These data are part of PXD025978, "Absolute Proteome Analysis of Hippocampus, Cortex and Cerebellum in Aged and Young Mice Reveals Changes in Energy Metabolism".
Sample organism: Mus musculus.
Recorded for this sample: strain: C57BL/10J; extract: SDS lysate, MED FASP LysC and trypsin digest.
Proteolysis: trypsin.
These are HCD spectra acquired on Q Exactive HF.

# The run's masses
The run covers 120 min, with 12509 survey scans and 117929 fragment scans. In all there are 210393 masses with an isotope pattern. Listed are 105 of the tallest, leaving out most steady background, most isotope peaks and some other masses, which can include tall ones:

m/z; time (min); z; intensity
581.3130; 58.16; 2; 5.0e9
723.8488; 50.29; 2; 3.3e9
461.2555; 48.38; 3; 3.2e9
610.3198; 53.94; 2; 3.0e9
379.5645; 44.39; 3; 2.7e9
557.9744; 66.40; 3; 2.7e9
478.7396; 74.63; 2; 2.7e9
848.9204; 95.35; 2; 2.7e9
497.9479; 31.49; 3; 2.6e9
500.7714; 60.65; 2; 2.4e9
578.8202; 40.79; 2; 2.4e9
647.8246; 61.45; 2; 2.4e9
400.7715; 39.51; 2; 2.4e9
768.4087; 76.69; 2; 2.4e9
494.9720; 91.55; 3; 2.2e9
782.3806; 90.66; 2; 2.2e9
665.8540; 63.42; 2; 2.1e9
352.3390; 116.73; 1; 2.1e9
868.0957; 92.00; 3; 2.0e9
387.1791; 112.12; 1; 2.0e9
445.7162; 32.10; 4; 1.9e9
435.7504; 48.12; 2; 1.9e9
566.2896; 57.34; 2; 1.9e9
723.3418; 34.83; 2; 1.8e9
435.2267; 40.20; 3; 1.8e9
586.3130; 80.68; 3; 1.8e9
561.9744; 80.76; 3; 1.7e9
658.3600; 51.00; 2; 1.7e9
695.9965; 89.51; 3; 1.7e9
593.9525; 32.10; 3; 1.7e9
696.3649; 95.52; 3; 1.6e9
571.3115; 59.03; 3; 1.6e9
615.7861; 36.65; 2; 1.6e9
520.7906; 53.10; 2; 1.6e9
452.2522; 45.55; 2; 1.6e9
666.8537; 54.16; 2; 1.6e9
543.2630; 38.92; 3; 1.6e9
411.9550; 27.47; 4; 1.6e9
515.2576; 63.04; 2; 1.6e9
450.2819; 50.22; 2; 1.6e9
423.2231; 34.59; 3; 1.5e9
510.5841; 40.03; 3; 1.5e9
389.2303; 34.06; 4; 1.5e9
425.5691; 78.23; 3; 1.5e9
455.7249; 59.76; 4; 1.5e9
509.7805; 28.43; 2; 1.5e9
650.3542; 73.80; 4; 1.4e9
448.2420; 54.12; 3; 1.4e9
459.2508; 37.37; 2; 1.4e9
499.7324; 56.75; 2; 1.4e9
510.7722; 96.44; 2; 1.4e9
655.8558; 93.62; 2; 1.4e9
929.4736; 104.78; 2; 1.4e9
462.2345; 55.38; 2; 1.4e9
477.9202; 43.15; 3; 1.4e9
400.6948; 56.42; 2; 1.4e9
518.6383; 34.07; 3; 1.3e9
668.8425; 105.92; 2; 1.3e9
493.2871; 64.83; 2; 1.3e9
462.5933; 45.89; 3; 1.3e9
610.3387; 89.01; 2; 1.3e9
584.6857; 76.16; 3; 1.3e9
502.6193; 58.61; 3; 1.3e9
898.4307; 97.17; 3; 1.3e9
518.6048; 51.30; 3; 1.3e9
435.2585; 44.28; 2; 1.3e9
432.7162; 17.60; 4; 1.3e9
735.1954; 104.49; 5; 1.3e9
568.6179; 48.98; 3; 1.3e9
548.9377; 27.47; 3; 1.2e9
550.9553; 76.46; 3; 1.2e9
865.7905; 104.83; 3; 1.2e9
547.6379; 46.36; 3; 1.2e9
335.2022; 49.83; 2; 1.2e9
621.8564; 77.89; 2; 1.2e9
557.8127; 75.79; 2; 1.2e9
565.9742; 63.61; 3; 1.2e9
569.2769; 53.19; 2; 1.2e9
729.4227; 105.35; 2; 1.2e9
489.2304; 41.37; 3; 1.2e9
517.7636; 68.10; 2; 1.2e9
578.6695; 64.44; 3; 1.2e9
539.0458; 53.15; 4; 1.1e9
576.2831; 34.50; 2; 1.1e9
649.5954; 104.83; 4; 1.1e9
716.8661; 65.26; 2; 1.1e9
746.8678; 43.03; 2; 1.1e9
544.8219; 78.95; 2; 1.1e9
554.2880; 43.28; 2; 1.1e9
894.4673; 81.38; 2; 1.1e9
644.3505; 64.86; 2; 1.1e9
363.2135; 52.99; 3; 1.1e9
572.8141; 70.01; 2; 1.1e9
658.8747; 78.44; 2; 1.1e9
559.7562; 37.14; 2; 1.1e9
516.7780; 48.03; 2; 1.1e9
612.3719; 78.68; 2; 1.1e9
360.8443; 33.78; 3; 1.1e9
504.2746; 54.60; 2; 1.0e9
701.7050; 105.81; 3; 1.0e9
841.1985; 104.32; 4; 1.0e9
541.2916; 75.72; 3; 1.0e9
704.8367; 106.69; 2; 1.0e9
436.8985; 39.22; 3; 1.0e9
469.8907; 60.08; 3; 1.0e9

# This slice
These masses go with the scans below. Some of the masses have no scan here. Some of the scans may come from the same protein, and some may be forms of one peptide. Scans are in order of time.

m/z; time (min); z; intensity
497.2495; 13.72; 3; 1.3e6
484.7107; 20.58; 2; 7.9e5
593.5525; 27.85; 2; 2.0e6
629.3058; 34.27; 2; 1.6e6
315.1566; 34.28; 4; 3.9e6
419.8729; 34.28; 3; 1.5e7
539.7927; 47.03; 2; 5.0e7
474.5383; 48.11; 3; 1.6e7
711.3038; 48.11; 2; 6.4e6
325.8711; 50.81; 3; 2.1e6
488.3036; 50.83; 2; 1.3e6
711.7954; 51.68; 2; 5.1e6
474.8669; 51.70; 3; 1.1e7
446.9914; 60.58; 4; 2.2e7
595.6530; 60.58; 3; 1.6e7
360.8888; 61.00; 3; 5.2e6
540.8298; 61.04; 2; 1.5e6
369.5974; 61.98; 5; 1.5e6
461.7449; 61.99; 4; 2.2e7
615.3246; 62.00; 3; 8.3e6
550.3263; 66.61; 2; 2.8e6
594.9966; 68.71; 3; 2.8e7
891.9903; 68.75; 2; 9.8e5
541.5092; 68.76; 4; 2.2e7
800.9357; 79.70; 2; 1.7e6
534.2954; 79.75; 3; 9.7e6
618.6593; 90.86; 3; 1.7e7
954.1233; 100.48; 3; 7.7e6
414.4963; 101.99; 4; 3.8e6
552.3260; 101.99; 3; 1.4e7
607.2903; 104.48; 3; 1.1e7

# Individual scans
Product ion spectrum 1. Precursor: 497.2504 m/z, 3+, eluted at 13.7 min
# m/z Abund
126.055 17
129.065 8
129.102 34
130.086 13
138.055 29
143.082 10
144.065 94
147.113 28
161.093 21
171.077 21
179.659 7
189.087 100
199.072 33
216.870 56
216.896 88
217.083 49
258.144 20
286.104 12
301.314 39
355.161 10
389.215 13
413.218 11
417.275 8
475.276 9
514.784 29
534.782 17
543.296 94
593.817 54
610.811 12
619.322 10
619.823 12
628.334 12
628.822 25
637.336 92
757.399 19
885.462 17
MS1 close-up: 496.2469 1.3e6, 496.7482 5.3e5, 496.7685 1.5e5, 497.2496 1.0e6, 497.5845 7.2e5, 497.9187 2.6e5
Fragment assignments:
m/z 147.113: y1
m/z 389.215: y3
m/z 514.784: y10++
m/z 543.296: y11++
m/z 593.817: y12++
m/z 637.336: y13++
m/z 217.083: b2
m/z 129.102: y1-H2O
m/z 130.086: y1-NH3
m/z 258.144: y2-NH3
m/z 534.782: y11-NH3++
m/z 628.334: y13-H2O++
m/z 628.822: y13-NH3++
m/z 199.072: b2-H2O
m/z 286.104: b3-H2O
m/z 189.087: a2
m/z 129.065: internal-GA
Ranked matches:
#1 DTSTGGGRGALQNQK (0.90)

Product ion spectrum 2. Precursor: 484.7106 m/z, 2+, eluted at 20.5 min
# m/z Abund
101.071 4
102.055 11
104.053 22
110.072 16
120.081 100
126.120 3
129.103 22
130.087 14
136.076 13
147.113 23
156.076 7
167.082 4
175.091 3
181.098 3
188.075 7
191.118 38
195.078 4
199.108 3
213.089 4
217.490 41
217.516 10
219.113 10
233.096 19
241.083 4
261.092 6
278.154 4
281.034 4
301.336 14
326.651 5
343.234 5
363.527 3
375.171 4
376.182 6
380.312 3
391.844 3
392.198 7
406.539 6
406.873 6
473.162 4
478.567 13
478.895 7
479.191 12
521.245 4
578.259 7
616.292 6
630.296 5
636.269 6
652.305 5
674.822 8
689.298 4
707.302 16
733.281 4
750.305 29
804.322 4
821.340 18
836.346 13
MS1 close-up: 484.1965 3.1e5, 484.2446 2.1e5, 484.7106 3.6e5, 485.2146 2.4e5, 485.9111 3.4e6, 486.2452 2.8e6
Fragment assignments:
m/z 147.113: y1
m/z 278.154: y2
m/z 392.198: y3
m/z 521.245: y4
m/z 636.269: y5
m/z 750.305: y6
m/z 821.340: y7
m/z 219.113: b2
m/z 129.103: y1-H2O
m/z 130.087: y1-NH3
m/z 375.171: y3-NH3
m/z 733.281: y6-NH3
m/z 804.322: y7-NH3
m/z 191.118: a2
m/z 473.162: internal-NDEN
m/z 102.055: Imm-E
m/z 104.053: Imm-M
m/z 120.081: Imm-F
Ranked matches:
#1 FANDENMK (0.99)

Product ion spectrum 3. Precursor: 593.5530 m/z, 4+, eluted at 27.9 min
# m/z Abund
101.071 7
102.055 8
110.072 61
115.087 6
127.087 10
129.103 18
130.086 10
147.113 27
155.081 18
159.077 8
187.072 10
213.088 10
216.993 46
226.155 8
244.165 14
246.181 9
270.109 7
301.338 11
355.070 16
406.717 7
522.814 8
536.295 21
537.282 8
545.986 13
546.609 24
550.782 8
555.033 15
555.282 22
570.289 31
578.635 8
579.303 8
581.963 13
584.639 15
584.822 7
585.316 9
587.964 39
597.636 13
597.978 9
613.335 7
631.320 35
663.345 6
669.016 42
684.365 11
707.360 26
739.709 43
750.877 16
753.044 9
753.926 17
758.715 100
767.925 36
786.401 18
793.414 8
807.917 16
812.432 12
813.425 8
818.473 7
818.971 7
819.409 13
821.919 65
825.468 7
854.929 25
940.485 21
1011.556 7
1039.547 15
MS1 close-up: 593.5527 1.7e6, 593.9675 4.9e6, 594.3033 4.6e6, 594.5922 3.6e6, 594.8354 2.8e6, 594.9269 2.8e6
Fragment assignments: nothing assigned
Ranked matches: none found

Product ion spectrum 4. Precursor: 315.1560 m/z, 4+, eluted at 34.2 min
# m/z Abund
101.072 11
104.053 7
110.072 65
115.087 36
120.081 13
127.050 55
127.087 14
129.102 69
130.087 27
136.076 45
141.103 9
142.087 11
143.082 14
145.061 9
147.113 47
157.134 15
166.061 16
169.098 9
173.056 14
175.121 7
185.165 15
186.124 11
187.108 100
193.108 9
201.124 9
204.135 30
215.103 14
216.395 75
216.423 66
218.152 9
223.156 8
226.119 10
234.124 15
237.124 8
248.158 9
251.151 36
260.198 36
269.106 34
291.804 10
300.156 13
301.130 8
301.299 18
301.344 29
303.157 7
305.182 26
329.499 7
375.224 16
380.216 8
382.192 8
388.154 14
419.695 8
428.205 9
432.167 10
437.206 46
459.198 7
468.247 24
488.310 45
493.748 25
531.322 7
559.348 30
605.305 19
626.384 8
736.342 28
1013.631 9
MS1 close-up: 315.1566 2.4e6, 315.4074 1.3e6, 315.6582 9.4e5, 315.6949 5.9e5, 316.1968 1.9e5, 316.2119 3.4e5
Fragment assignments:
m/z 147.113: y1
m/z 204.135: y2
m/z 305.182: y3
m/z 468.247: y4
m/z 605.305: y5
m/z 303.157: y5++
m/z 736.342: y6
m/z 437.206: y7++
m/z 291.804: y7+++
m/z 493.748: y8++
m/z 329.499: y8+++
m/z 173.056: b2
m/z 129.102: y1-H2O
m/z 130.087: y1-NH3
m/z 186.124: y2-H2O
m/z 187.108: y2-NH3
m/z 428.205: y7-H2O++
m/z 145.061: a2
m/z 382.192: internal-LHM
m/z 459.198: internal-HYTG
m/z 104.053: Imm-M
m/z 110.072: Imm-H
m/z 136.076: Imm-Y
Ranked matches:
#1 GDVLHMHYTGK (0.99)

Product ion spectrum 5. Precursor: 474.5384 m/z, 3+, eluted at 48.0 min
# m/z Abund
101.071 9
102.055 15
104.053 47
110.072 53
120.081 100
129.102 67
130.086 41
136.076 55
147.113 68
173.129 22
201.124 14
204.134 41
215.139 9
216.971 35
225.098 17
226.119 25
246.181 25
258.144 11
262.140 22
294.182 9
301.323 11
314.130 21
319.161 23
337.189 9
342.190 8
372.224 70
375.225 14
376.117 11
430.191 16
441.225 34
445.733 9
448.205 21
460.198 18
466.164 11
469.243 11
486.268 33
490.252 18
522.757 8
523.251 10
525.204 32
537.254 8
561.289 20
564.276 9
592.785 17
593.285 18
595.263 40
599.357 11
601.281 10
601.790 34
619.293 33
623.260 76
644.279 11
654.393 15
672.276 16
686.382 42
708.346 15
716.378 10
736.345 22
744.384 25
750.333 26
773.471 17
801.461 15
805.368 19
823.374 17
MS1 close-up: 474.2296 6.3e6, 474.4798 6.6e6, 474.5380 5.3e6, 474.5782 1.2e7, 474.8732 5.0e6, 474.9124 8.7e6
Fragment assignments:
m/z 147.113: y1
m/z 262.140: y2
m/z 375.225: y3
m/z 490.252: y4
m/z 619.293: y5
m/z 750.333: y6
m/z 225.098: b2
m/z 525.204: b5
m/z 672.276: b6
m/z 129.102: y1-H2O
m/z 130.086: y1-NH3
m/z 601.281: y5-H2O
m/z 644.279: a6
m/z 376.117: internal-MED
m/z 102.055: Imm-E
m/z 104.053: Imm-M
m/z 110.072: Imm-H
m/z 120.081: Imm-F
Ranked matches:
#1 SHENGFMEDLDK (0.99)
Likely co-fragmented peptide: ERACYLSINPQK, 3+, precursor 474.58. Ions: y3 372.224, b4 460.198, y4 486.268, b5 623.260, y6 686.382, b6 736.345, b7 823.374

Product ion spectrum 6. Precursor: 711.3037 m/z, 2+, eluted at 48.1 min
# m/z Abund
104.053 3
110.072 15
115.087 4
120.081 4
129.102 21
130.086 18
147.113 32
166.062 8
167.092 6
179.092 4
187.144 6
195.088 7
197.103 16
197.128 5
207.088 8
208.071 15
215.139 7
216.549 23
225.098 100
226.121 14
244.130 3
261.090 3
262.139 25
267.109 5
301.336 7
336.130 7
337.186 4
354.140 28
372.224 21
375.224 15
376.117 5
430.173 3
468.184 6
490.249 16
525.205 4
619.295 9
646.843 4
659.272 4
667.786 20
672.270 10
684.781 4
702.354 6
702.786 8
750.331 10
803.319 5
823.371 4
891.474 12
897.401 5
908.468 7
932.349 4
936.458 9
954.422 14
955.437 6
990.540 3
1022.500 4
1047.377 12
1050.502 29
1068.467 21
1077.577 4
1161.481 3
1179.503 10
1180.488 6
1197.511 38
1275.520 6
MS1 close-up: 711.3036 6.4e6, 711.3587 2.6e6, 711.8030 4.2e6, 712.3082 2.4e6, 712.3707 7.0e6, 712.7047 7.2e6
Same neutral mass as scan 5, at another charge and at about the same time. Shared peaks include that scan's b5, b6, y1, y2, y3, y4, y5 and y6.
Fragment assignments:
m/z 147.113: y1
m/z 262.139: y2
m/z 375.224: y3
m/z 490.249: y4
m/z 619.295: y5
m/z 750.331: y6
m/z 897.401: y7
m/z 954.422: y8
m/z 1068.467: y9
m/z 1197.511: y10
m/z 667.786: y11++
m/z 225.098: b2
m/z 354.140: b3
m/z 468.184: b4
m/z 525.205: b5
m/z 672.270: b6
m/z 803.319: b7
m/z 932.349: b8
m/z 1047.377: b9
m/z 129.102: y1-H2O
m/z 130.086: y1-NH3
m/z 244.130: y2-H2O
m/z 1179.503: y10-H2O
m/z 1180.488: y10-NH3
m/z 659.272: y11-NH3++
m/z 207.088: b2-H2O
m/z 336.130: b3-H2O
m/z 197.103: a2
m/z 702.786: parent-NH3++
m/z 261.090: internal-ME
m/z 267.109: internal-HE
m/z 376.117: internal-MED
m/z 104.053: Imm-M
m/z 110.072: Imm-H
m/z 120.081: Imm-F
Ranked matches:
#1 SHENGFMEDLDK (0.99)
Likely co-fragmented peptide: ERACYLSINPQK, 2+, precursor 711.36. Ions: y3 372.224, b7 823.371, b8 936.458, b9 1050.502

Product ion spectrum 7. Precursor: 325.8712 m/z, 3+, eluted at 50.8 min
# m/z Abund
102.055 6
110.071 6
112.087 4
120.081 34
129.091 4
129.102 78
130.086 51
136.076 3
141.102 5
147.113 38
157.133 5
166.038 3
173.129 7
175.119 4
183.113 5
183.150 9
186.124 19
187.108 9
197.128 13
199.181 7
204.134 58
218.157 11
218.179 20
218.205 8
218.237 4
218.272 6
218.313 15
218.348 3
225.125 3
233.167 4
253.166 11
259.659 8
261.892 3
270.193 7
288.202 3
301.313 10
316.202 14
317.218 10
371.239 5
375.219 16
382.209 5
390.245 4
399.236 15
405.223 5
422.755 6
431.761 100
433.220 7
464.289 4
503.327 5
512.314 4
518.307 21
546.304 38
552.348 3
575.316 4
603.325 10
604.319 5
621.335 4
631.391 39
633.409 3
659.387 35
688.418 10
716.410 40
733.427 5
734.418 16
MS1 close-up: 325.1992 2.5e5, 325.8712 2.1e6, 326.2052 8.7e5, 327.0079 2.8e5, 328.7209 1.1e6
Fragment assignments:
m/z 147.113: y1
m/z 204.134: y2
m/z 317.218: y3
m/z 464.289: y4
m/z 375.219: y6++
m/z 431.761: y7++
m/z 512.314: b4
m/z 659.387: b5
m/z 129.102: y1-H2O
m/z 130.086: y1-NH3
m/z 186.124: y2-H2O
m/z 187.108: y2-NH3
m/z 575.316: y5-H2O
m/z 422.755: y7-H2O++
m/z 199.181: a2
m/z 631.391: a5
m/z 270.193: internal-LR
m/z 399.236: internal-LRE
m/z 433.220: internal-REF
m/z 546.304: internal-LREF
m/z 102.055: Imm-E
m/z 112.087: Imm-R-NH3
m/z 120.081: Imm-F
Ranked matches:
#1 ILREFLGK (0.99)

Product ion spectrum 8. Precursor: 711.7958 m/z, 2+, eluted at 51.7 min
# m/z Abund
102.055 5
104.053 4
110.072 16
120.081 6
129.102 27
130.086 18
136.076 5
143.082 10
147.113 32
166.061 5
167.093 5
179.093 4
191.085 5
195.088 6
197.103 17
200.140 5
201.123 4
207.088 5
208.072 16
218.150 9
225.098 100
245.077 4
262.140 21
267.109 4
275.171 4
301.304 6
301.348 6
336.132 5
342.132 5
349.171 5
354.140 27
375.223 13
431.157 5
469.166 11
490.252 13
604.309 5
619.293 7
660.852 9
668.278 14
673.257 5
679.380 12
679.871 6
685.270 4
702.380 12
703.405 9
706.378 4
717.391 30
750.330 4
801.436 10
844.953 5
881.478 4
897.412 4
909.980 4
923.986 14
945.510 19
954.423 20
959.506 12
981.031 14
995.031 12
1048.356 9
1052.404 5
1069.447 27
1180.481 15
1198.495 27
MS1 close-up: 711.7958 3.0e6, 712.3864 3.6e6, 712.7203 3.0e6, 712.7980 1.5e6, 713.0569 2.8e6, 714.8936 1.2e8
Against scan 5, this peptide measures about 0.98 Da heavier. Recurring here: that scan's b2, y1, y2, y3, y4, y5 and y6. Shifted by that mass: scan 5's b6 to 673.257.
Fragment assignments:
m/z 147.113: y1
m/z 262.140: y2
m/z 375.223: y3
m/z 490.252: y4
m/z 619.293: y5
m/z 750.330: y6
m/z 897.412: y7
m/z 954.423: y8
m/z 1069.447: y9
m/z 1198.495: y10
m/z 668.278: y11++
m/z 225.098: b2
m/z 354.140: b3
m/z 469.166: b4
m/z 673.257: b6
m/z 1048.356: b9
m/z 129.102: y1-H2O
m/z 130.086: y1-NH3
m/z 1180.481: y10-H2O
m/z 207.088: b2-H2O
m/z 336.132: b3-H2O
m/z 197.103: a2
m/z 245.077: internal-EN[Deamidated]
m/z 267.109: internal-HE
m/z 102.055: Imm-E
m/z 104.053: Imm-M
m/z 110.072: Imm-H
m/z 120.081: Imm-F
Ranked matches:
#1 SHEN[Deamidated]GFMEDLDK (0.99)

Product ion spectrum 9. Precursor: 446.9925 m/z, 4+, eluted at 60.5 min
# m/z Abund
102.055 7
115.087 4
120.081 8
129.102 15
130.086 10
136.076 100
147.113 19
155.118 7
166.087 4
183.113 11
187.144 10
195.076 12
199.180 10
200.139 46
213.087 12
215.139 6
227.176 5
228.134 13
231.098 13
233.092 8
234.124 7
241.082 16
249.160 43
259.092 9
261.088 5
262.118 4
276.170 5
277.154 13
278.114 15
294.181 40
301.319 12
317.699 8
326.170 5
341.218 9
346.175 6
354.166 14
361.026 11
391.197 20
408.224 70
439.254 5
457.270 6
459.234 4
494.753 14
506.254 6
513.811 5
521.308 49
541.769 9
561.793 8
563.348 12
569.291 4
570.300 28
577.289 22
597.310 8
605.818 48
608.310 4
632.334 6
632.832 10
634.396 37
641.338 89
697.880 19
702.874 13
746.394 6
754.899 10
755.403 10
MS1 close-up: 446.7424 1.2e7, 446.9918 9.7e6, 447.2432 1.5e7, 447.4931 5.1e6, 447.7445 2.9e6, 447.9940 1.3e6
Fragment assignments:
m/z 147.113: y1
m/z 294.181: y2
m/z 570.300: y9++
m/z 605.818: y10++
m/z 641.338: y11++
m/z 697.880: y12++
m/z 754.899: y13++
m/z 277.154: b2
m/z 391.197: b3
m/z 746.394: b13++
m/z 129.102: y1-H2O
m/z 130.086: y1-NH3
m/z 276.170: y2-H2O
m/z 561.793: y9-NH3++
m/z 597.310: y10-NH3++
m/z 632.334: y11-H2O++
m/z 249.160: a2
m/z 200.139: internal-NI-CO
m/z 228.134: internal-NI
m/z 278.114: internal-YN
m/z 120.081: Imm-F
m/z 136.076: Imm-Y
m/z 632.832: y11-H2O++ isotope
m/z 755.403: y13++ isotope
Ranked matches:
#1 LYNIAAPSRSFRDFK (0.99)

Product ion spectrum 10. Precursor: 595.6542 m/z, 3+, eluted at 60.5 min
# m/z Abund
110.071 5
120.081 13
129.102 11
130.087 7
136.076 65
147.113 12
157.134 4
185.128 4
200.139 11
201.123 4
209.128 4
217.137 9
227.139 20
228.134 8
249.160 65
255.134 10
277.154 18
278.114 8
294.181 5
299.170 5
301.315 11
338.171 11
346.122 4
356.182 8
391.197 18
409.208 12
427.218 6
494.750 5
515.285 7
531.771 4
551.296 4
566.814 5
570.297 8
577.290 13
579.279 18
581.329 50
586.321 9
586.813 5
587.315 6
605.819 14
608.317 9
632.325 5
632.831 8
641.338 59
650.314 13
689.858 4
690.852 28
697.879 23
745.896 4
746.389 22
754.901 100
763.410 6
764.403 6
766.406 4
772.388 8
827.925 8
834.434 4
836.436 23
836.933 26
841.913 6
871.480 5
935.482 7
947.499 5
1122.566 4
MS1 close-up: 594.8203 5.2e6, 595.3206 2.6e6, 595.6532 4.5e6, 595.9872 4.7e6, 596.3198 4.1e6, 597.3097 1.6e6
The same neutral mass as scan 9, at another charge and at about the same time. The peaks in common include scan 9's b13++, y1, y2, y9++, y10++, y11++, y12++ and y13++.
Fragment assignments:
m/z 147.113: y1
m/z 294.181: y2
m/z 409.208: y3
m/z 570.297: y9++
m/z 605.819: y10++
m/z 641.338: y11++
m/z 697.879: y12++
m/z 754.901: y13++
m/z 836.436: y14++
m/z 277.154: b2
m/z 391.197: b3
m/z 746.389: b13++
m/z 129.102: y1-H2O
m/z 130.087: y1-NH3
m/z 1122.566: y9-NH3
m/z 632.831: y11-NH3++
m/z 745.896: y13-H2O++
m/z 827.925: y14-NH3++
m/z 249.160: a2
m/z 157.134: internal-IA-CO
m/z 185.128: internal-IA
m/z 200.139: internal-NI-CO
m/z 228.134: internal-NI
m/z 278.114: internal-YN
m/z 299.170: internal-NIA
m/z 120.081: Imm-F
m/z 136.076: Imm-Y
m/z 836.933: y14++ isotope
Ranked matches:
#1 LYNIAAPSRSFRDFK (0.99)

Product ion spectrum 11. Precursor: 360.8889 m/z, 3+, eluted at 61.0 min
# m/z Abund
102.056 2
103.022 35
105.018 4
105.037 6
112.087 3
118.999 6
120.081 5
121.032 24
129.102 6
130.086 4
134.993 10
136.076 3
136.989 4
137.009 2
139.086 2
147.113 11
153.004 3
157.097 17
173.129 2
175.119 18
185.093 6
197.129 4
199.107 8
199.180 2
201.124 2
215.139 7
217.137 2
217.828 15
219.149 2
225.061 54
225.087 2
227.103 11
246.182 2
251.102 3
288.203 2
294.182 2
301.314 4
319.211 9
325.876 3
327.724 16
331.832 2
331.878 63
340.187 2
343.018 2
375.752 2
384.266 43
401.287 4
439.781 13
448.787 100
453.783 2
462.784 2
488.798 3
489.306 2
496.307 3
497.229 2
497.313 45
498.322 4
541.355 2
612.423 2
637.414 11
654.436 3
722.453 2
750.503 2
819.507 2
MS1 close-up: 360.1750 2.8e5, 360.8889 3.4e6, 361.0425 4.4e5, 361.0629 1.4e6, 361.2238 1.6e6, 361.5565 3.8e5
Fragment assignments:
m/z 175.119: y1
m/z 288.203: y2
m/z 401.287: y3
m/z 654.436: y5
m/z 327.724: y5++
m/z 384.266: y6++
m/z 448.787: y7++
m/z 497.313: y8++
m/z 331.878: y8+++
m/z 185.093: b2
m/z 637.414: y5-NH3
m/z 319.211: y5-NH3++
m/z 750.503: y6-NH3
m/z 375.752: y6-NH3++
m/z 439.781: y7-H2O++
m/z 488.798: y8-NH3++
m/z 157.097: a2
m/z 199.107: internal-PE-CO
m/z 227.103: internal-PE
m/z 340.187: internal-PEL
m/z 102.056: Imm-E
m/z 112.087: Imm-R-NH3
Ranked matches:
#1 SPELPRILR (0.99)

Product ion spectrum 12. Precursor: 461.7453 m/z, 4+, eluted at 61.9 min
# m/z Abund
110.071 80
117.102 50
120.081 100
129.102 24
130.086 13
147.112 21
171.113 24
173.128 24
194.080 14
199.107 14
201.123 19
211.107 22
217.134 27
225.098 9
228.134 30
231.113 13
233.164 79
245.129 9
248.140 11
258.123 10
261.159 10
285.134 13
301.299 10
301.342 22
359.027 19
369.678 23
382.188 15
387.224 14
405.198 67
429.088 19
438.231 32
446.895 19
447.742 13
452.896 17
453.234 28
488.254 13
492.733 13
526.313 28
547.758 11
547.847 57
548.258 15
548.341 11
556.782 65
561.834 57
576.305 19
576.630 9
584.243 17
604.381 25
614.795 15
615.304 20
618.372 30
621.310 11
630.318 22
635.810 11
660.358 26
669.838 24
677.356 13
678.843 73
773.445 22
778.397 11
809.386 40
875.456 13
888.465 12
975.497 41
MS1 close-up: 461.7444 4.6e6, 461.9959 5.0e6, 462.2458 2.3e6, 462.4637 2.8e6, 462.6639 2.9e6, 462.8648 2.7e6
Fragment assignments:
m/z 147.112: y1
m/z 660.358: y5
m/z 773.445: y6
m/z 387.224: y6++
m/z 888.465: y7
m/z 975.497: y8
m/z 488.254: y8++
m/z 556.782: y9++
m/z 630.318: y10++
m/z 678.843: y11++
m/z 452.896: y11+++
m/z 228.134: b2
m/z 621.310: b11++
m/z 129.102: y1-H2O
m/z 130.086: y1-NH3
m/z 669.838: y11-H2O++
m/z 211.107: b2-NH3
m/z 382.188: internal-PFH
m/z 584.243: internal-PFHSD
m/z 110.071: Imm-H
m/z 120.081: Imm-F
m/z 453.234: y11+++ isotope
Ranked matches:
#1 VQFIPFHSDLGYRHK (0.99)

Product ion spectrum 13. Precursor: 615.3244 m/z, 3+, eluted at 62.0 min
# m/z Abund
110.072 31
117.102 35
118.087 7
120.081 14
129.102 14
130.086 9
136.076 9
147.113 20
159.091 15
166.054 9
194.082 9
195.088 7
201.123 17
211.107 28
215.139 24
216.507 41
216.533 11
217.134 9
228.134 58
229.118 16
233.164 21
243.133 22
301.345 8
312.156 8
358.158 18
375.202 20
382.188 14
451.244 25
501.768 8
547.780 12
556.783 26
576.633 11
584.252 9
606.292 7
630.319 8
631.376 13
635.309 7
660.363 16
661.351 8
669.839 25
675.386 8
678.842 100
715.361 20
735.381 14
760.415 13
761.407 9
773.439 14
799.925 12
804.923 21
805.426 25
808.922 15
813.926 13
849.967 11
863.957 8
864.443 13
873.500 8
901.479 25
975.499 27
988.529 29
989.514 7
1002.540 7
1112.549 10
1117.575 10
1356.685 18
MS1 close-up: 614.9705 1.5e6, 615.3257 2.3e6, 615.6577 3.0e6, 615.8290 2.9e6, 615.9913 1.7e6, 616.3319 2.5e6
Same neutral mass as scan 12, at another charge and at about the same time. Recurring here: scan 12's b2, y1, y5, y6, y8, y9++, y10++ and y11++.
Fragment assignments:
m/z 147.113: y1
m/z 660.363: y5
m/z 773.439: y6
m/z 975.499: y8
m/z 1112.549: y9
m/z 556.783: y9++
m/z 630.319: y10++
m/z 1356.685: y11
m/z 678.842: y11++
m/z 735.381: y12++
m/z 808.922: y13++
m/z 228.134: b2
m/z 375.202: b3
m/z 129.102: y1-H2O
m/z 130.086: y1-NH3
m/z 547.780: y9-H2O++
m/z 669.839: y11-H2O++
m/z 799.925: y13-H2O++
m/z 863.957: y14-H2O++
m/z 864.443: y14-NH3++
m/z 211.107: b2-NH3
m/z 201.123: internal-DL-CO
m/z 229.118: internal-DL
m/z 382.188: internal-PFH
m/z 110.072: Imm-H
m/z 120.081: Imm-F
m/z 136.076: Imm-Y
Ranked matches:
#1 VQFIPFHSDLGYRHK (0.99)

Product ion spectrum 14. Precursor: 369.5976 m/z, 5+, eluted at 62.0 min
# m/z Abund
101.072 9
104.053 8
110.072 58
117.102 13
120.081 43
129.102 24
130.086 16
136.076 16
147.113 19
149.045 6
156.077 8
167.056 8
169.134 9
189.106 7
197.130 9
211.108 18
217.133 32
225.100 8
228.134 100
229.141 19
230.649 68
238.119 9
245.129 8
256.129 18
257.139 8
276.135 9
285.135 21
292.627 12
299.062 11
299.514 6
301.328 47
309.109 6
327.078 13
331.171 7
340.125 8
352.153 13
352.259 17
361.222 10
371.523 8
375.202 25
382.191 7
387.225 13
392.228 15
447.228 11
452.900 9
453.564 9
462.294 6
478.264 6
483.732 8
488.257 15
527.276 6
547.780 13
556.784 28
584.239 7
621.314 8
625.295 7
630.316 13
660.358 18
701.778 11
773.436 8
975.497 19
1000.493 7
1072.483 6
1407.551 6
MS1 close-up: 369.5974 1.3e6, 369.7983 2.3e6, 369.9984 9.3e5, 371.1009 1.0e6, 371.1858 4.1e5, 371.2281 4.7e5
Same neutral mass as scan 13, at another charge and at about the same time. Shared peaks include that scan's b2, b3, y1, y5, y6, y8, y9++ and y10++.
Fragment assignments:
m/z 147.113: y1
m/z 660.358: y5
m/z 773.436: y6
m/z 387.225: y6++
m/z 975.497: y8
m/z 488.257: y8++
m/z 556.784: y9++
m/z 371.523: y9+++
m/z 630.316: y10++
m/z 452.900: y11+++
m/z 228.134: b2
m/z 375.202: b3
m/z 621.314: b11++
m/z 129.102: y1-H2O
m/z 130.086: y1-NH3
m/z 547.780: y9-H2O++
m/z 211.108: b2-NH3
m/z 217.133: internal-PF-CO
m/z 225.100: internal-HS
m/z 245.129: internal-PF
m/z 257.139: internal-FH-CO
m/z 276.135: internal-QF
m/z 285.135: internal-FH
m/z 340.125: internal-HSD
m/z 101.072: Imm-Q
m/z 110.072: Imm-H
m/z 120.081: Imm-F
m/z 136.076: Imm-Y
Ranked matches:
#1 VQFIPFHSDLGYRHK (0.99)

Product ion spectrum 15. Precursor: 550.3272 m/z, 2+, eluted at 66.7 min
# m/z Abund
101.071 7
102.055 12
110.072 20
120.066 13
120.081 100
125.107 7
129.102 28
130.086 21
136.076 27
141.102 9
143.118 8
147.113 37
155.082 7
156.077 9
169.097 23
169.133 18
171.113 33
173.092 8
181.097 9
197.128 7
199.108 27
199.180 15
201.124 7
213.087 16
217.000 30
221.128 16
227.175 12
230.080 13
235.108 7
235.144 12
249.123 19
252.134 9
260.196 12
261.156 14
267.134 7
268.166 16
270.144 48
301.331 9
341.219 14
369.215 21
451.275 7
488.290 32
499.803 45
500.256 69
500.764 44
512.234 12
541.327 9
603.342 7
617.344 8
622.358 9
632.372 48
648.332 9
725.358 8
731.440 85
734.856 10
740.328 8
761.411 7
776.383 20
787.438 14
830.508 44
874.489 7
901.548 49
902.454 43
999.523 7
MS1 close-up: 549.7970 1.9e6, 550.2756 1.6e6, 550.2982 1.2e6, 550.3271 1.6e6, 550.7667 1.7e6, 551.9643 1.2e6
Fragment assignments:
m/z 147.113: y1
m/z 260.196: y2
m/z 632.372: y5
m/z 731.440: y6
m/z 830.508: y7
m/z 901.548: y8
m/z 451.275: y8++
m/z 499.803: y9++
m/z 199.108: b2
m/z 270.144: b3
m/z 369.215: b4
m/z 129.102: y1-H2O
m/z 130.086: y1-NH3
m/z 181.097: b2-H2O
m/z 252.134: b3-H2O
m/z 171.113: a2
m/z 341.219: a4
m/z 268.166: internal-PAV
m/z 102.055: Imm-E
Ranked matches:
#1 TPAVVSERLK (0.99)

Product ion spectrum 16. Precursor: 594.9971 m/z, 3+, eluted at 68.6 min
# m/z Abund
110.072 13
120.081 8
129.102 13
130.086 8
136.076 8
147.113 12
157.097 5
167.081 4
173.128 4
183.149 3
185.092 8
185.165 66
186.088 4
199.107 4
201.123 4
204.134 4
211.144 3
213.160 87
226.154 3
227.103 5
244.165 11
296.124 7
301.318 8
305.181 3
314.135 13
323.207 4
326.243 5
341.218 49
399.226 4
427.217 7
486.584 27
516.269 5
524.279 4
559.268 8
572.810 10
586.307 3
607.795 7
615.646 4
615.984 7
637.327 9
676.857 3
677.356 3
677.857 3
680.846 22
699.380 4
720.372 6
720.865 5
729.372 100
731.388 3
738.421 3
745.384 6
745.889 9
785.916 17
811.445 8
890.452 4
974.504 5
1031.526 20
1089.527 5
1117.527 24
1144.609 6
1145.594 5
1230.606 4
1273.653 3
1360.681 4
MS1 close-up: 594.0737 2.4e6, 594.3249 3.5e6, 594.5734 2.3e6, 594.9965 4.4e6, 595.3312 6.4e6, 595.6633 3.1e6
Fragment assignments:
m/z 147.113: y1
m/z 244.165: y2
m/z 341.218: y3
m/z 811.445: y8
m/z 974.504: y9
m/z 1031.526: y10
m/z 516.269: y10++
m/z 1144.609: y11
m/z 572.810: y11++
m/z 1273.653: y12
m/z 637.327: y12++
m/z 1360.681: y13
m/z 680.846: y13++
m/z 729.372: y14++
m/z 486.584: y14+++
m/z 785.916: y15++
m/z 524.279: y15+++
m/z 213.160: b2
m/z 326.243: b3
m/z 129.102: y1-H2O
m/z 130.086: y1-NH3
m/z 226.154: y2-H2O
m/z 323.207: y3-H2O
m/z 720.372: y14-H2O++
m/z 720.865: y14-NH3++
m/z 677.356: b13-H2O++
m/z 677.857: b13-NH3++
m/z 185.165: a2
m/z 157.097: internal-PS-CO
m/z 167.081: internal-PS-H2O
m/z 183.149: internal-IP-CO
m/z 185.092: internal-PS
m/z 211.144: internal-IP
m/z 296.124: internal-PSE-H2O
m/z 314.135: internal-PSE
m/z 427.217: internal-IPSE
m/z 136.076: Imm-Y
Ranked matches:
#1 LVIPSELGYGERGAPPK (0.99)

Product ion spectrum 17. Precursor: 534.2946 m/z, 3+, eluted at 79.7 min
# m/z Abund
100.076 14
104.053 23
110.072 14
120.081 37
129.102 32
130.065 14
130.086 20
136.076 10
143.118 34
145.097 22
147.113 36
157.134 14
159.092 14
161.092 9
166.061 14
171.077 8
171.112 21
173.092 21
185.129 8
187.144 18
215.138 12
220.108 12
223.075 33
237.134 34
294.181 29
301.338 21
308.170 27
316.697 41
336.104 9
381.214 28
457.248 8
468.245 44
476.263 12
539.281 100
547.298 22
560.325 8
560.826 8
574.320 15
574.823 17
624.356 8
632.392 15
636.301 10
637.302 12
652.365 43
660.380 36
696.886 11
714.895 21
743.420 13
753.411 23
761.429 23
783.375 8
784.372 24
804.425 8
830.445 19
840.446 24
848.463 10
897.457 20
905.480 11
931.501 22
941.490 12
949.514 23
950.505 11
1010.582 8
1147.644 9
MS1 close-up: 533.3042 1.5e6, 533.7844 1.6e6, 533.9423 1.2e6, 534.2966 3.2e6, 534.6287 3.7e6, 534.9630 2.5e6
Fragment assignments:
m/z 147.113: y1
m/z 294.181: y2
m/z 381.214: y3
m/z 468.245: y4
m/z 539.281: y5
m/z 652.365: y6
m/z 753.411: y7
m/z 840.446: y8
m/z 941.490: y9
m/z 714.895: y13++
m/z 173.092: b2
m/z 476.263: b4
m/z 547.298: b5
m/z 660.380: b6
m/z 761.429: b7
m/z 848.463: b8
m/z 949.514: b9
m/z 129.102: y1-H2O
m/z 130.086: y1-NH3
m/z 743.420: b7-H2O
m/z 830.445: b8-H2O
m/z 931.501: b9-H2O
m/z 145.097: a2
m/z 632.392: a6
m/z 157.134: internal-AI-CO
m/z 185.129: internal-AI
m/z 187.144: internal-IT-CO
m/z 215.138: internal-IT
m/z 120.081: Imm-F
Ranked matches:
#1 ATFRAITSTLASSFK (0.99)

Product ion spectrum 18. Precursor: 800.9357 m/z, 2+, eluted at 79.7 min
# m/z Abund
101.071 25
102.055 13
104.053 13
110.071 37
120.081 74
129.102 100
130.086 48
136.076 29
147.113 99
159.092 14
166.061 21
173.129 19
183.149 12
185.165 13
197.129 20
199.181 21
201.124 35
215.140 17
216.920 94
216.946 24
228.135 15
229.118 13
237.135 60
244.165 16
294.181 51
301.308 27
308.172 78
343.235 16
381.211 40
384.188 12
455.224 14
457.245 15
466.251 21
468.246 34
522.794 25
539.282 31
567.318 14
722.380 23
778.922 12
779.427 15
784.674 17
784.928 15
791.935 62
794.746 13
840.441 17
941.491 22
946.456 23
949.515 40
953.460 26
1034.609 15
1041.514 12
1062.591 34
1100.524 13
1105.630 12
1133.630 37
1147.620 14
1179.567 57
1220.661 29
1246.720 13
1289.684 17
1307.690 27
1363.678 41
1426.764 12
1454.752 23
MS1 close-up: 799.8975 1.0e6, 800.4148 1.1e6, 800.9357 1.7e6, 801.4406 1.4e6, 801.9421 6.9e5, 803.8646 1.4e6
The same neutral mass as scan 17, in a different charge state and at about the same time. The peaks in common include scan 17's b9, y1, y2, y3, y4, y5, y8 and y9.
Fragment assignments:
m/z 147.113: y1
m/z 294.181: y2
m/z 381.211: y3
m/z 468.246: y4
m/z 539.282: y5
m/z 840.441: y8
m/z 941.491: y9
m/z 949.515: b9
m/z 1062.591: b10
m/z 1133.630: b11
m/z 567.318: b11++
m/z 1220.661: b12
m/z 1307.690: b13
m/z 1454.752: b14
m/z 129.102: y1-H2O
m/z 130.086: y1-NH3
m/z 466.251: b9-H2O++
m/z 522.794: b10-H2O++
m/z 1289.684: b13-H2O
m/z 1105.630: a11
m/z 1426.764: a14
m/z 791.935: parent-H2O++
m/z 197.129: internal-IT-H2O
m/z 215.140: internal-IT
m/z 120.081: Imm-F
Ranked matches:
#1 ATFRAITSTLASSFK (0.99)

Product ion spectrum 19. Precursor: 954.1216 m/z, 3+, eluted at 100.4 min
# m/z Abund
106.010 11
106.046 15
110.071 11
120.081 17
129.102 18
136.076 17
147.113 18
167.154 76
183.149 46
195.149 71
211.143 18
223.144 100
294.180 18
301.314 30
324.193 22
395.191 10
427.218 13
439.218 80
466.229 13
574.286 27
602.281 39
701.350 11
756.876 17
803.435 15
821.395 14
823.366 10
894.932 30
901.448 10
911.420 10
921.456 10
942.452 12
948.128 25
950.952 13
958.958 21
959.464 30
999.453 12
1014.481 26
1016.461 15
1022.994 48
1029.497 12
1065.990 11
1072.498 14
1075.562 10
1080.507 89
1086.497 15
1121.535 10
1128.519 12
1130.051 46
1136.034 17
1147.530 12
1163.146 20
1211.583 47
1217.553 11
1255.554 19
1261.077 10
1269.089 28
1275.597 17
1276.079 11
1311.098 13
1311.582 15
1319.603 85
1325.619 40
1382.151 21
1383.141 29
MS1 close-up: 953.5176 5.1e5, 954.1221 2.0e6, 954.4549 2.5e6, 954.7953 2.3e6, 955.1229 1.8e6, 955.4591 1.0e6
Fragment assignments: nothing assigned
Ranked matches: unknown

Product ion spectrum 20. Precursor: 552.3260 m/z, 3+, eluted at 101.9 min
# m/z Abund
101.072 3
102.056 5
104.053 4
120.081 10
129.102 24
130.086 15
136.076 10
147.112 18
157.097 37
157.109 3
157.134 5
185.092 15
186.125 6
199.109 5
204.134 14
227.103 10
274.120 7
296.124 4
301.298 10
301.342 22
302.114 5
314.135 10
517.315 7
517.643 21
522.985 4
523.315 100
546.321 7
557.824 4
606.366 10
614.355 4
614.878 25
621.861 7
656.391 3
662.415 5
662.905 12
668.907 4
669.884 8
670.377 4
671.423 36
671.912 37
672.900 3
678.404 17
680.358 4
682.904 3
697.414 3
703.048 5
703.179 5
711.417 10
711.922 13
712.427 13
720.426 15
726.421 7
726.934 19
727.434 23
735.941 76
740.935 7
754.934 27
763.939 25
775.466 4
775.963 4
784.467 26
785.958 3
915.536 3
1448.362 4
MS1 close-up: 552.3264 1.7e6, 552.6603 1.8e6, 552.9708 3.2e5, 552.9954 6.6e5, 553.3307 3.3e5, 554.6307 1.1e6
Against scan 11, this peptide measures about 574.31 Da heavier. Recurring here: scan 11's b2. Moved by the same mass, divided by the ion's charge: scan 11's y5++ to 614.878 (y10++ here), y6++ to 671.423 (y11++ here), y7++ to 735.941 (y12++ here), y8++ to 784.467 (y13++ here).
Fragment assignments:
m/z 147.112: y1
m/z 204.134: y2
m/z 614.878: y10++
m/z 671.423: y11++
m/z 735.941: y12++
m/z 784.467: y13++
m/z 185.092: b2
m/z 314.135: b3
m/z 669.884: b11++
m/z 726.421: b12++
m/z 754.934: b13++
m/z 129.102: y1-H2O
m/z 130.086: y1-NH3
m/z 186.125: y2-H2O
m/z 606.366: y10-NH3++
m/z 662.415: y11-H2O++
m/z 662.905: y11-NH3++
m/z 726.934: y12-H2O++
m/z 727.434: y12-NH3++
m/z 775.466: y13-H2O++
m/z 775.963: y13-NH3++
m/z 296.124: b3-H2O
m/z 523.315: b9-NH3++
m/z 157.097: a2
m/z 546.321: parent-H2O+++
m/z 199.109: internal-PE-CO
m/z 227.103: internal-PE
m/z 102.056: Imm-E
m/z 120.081: Imm-F
Ranked matches:
#1 SPELPRILREFLGK (0.99)

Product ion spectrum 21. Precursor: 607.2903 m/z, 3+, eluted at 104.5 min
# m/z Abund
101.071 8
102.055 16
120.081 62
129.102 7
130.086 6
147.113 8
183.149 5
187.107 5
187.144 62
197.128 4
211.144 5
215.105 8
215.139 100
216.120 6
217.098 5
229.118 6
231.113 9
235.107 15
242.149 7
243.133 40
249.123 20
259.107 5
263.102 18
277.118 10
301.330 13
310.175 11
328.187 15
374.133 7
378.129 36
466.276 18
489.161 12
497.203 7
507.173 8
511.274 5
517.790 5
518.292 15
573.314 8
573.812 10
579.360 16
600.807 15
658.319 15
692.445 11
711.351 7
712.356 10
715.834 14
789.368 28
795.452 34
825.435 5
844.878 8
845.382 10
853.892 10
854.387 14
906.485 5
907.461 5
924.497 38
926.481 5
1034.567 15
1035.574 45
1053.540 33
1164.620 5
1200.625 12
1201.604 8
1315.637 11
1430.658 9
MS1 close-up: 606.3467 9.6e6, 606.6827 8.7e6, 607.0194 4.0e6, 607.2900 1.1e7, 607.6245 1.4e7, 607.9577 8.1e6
Fragment assignments:
m/z 147.113: y1
m/z 310.175: y2
m/z 466.276: y3
m/z 579.360: y4
m/z 692.445: y5
m/z 795.452: y6
m/z 924.497: y7
m/z 1053.540: y8
m/z 600.807: y9++
m/z 1315.637: y10
m/z 658.319: y10++
m/z 1430.658: y11
m/z 715.834: y11++
m/z 789.368: y12++
m/z 853.892: y13++
m/z 243.133: b2
m/z 129.102: y1-H2O
m/z 130.086: y1-NH3
m/z 906.485: y7-H2O
m/z 907.461: y7-NH3
m/z 844.878: y13-H2O++
m/z 845.382: y13-NH3++
m/z 215.139: a2
m/z 235.107: internal-FD-CO
m/z 249.123: internal-EF-CO
m/z 259.107: internal-EF-H2O
m/z 263.102: internal-FD
m/z 277.118: internal-EF
m/z 378.129: internal-FDD
m/z 507.173: internal-EFDD
m/z 102.055: Imm-E
m/z 120.081: Imm-F
m/z 854.387: y13++ isotope
Ranked matches:
#1 IEFDDFEECLLRYK (0.99)

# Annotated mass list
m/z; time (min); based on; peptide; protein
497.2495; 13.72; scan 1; DTSTGGGRGALQNQK; Grin1
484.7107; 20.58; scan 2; FANDENMK; Abhd12
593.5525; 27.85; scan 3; unassigned; -
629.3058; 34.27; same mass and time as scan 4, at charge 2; GDVLHMHYTGK; Fkbp2
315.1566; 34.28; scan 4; GDVLHMHYTGK; Fkbp2
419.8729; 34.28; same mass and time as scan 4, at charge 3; GDVLHMHYTGK; Fkbp2
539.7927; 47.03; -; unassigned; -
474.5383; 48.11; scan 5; SHENGFMEDLDK; Grin1
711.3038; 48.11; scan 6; SHENGFMEDLDK; Grin1
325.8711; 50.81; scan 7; ILREFLGK; Abhd12
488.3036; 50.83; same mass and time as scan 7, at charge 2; ILREFLGK; Abhd12
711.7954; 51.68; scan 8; SHEN[Deamidated]GFMEDLDK; Grin1
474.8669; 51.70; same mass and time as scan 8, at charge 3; SHEN[Deamidated]GFMEDLDK; Grin1
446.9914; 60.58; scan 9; LYNIAAPSRSFRDFK; Abhd12
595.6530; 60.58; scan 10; LYNIAAPSRSFRDFK; Abhd12
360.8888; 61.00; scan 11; SPELPRILR; Abhd12
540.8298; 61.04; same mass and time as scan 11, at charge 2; SPELPRILR; Abhd12
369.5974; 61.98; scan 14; VQFIPFHSDLGYRHK; Abhd12
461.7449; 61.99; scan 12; VQFIPFHSDLGYRHK; Abhd12
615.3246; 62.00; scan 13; VQFIPFHSDLGYRHK; Abhd12
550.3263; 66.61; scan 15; TPAVVSERLK; Rps25
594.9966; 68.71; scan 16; LVIPSELGYGERGAPPK; Fkbp2
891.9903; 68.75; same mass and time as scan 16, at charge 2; LVIPSELGYGERGAPPK; Fkbp2
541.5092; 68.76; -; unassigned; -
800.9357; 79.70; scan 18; ATFRAITSTLASSFK; Grin1
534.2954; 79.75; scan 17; ATFRAITSTLASSFK; Grin1
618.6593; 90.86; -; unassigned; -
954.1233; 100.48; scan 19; unassigned; -
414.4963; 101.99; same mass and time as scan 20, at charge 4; SPELPRILREFLGK; Abhd12
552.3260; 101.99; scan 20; SPELPRILREFLGK; Abhd12
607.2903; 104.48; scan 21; IEFDDFEECLLRYK; Ndufs5

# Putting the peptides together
- Scans 1, 5, 6, 8, 17 and 18: 3 peptides of Glutamate receptor ionotropic, NMDA 1 (Grin1, P35438). These scans cover residues 779-790, 878-892 and 899-913 of its 938 residues.
- Scans 2, 7, 9, 10, 11, 12, 13, 14 and 20: 6 peptides of Lysophosphatidylserine lipase ABHD12 (Abhd12, Q99LR1). These scans cover residues 312-319, 344-373 and 378-391 of its 398 residues.
- Scans 4 and 16: 2 peptides of Peptidyl-prolyl cis-trans isomerase FKBP2 (Fkbp2, P45878). These scans cover residues 47-57 and 102-118 of its 140 residues.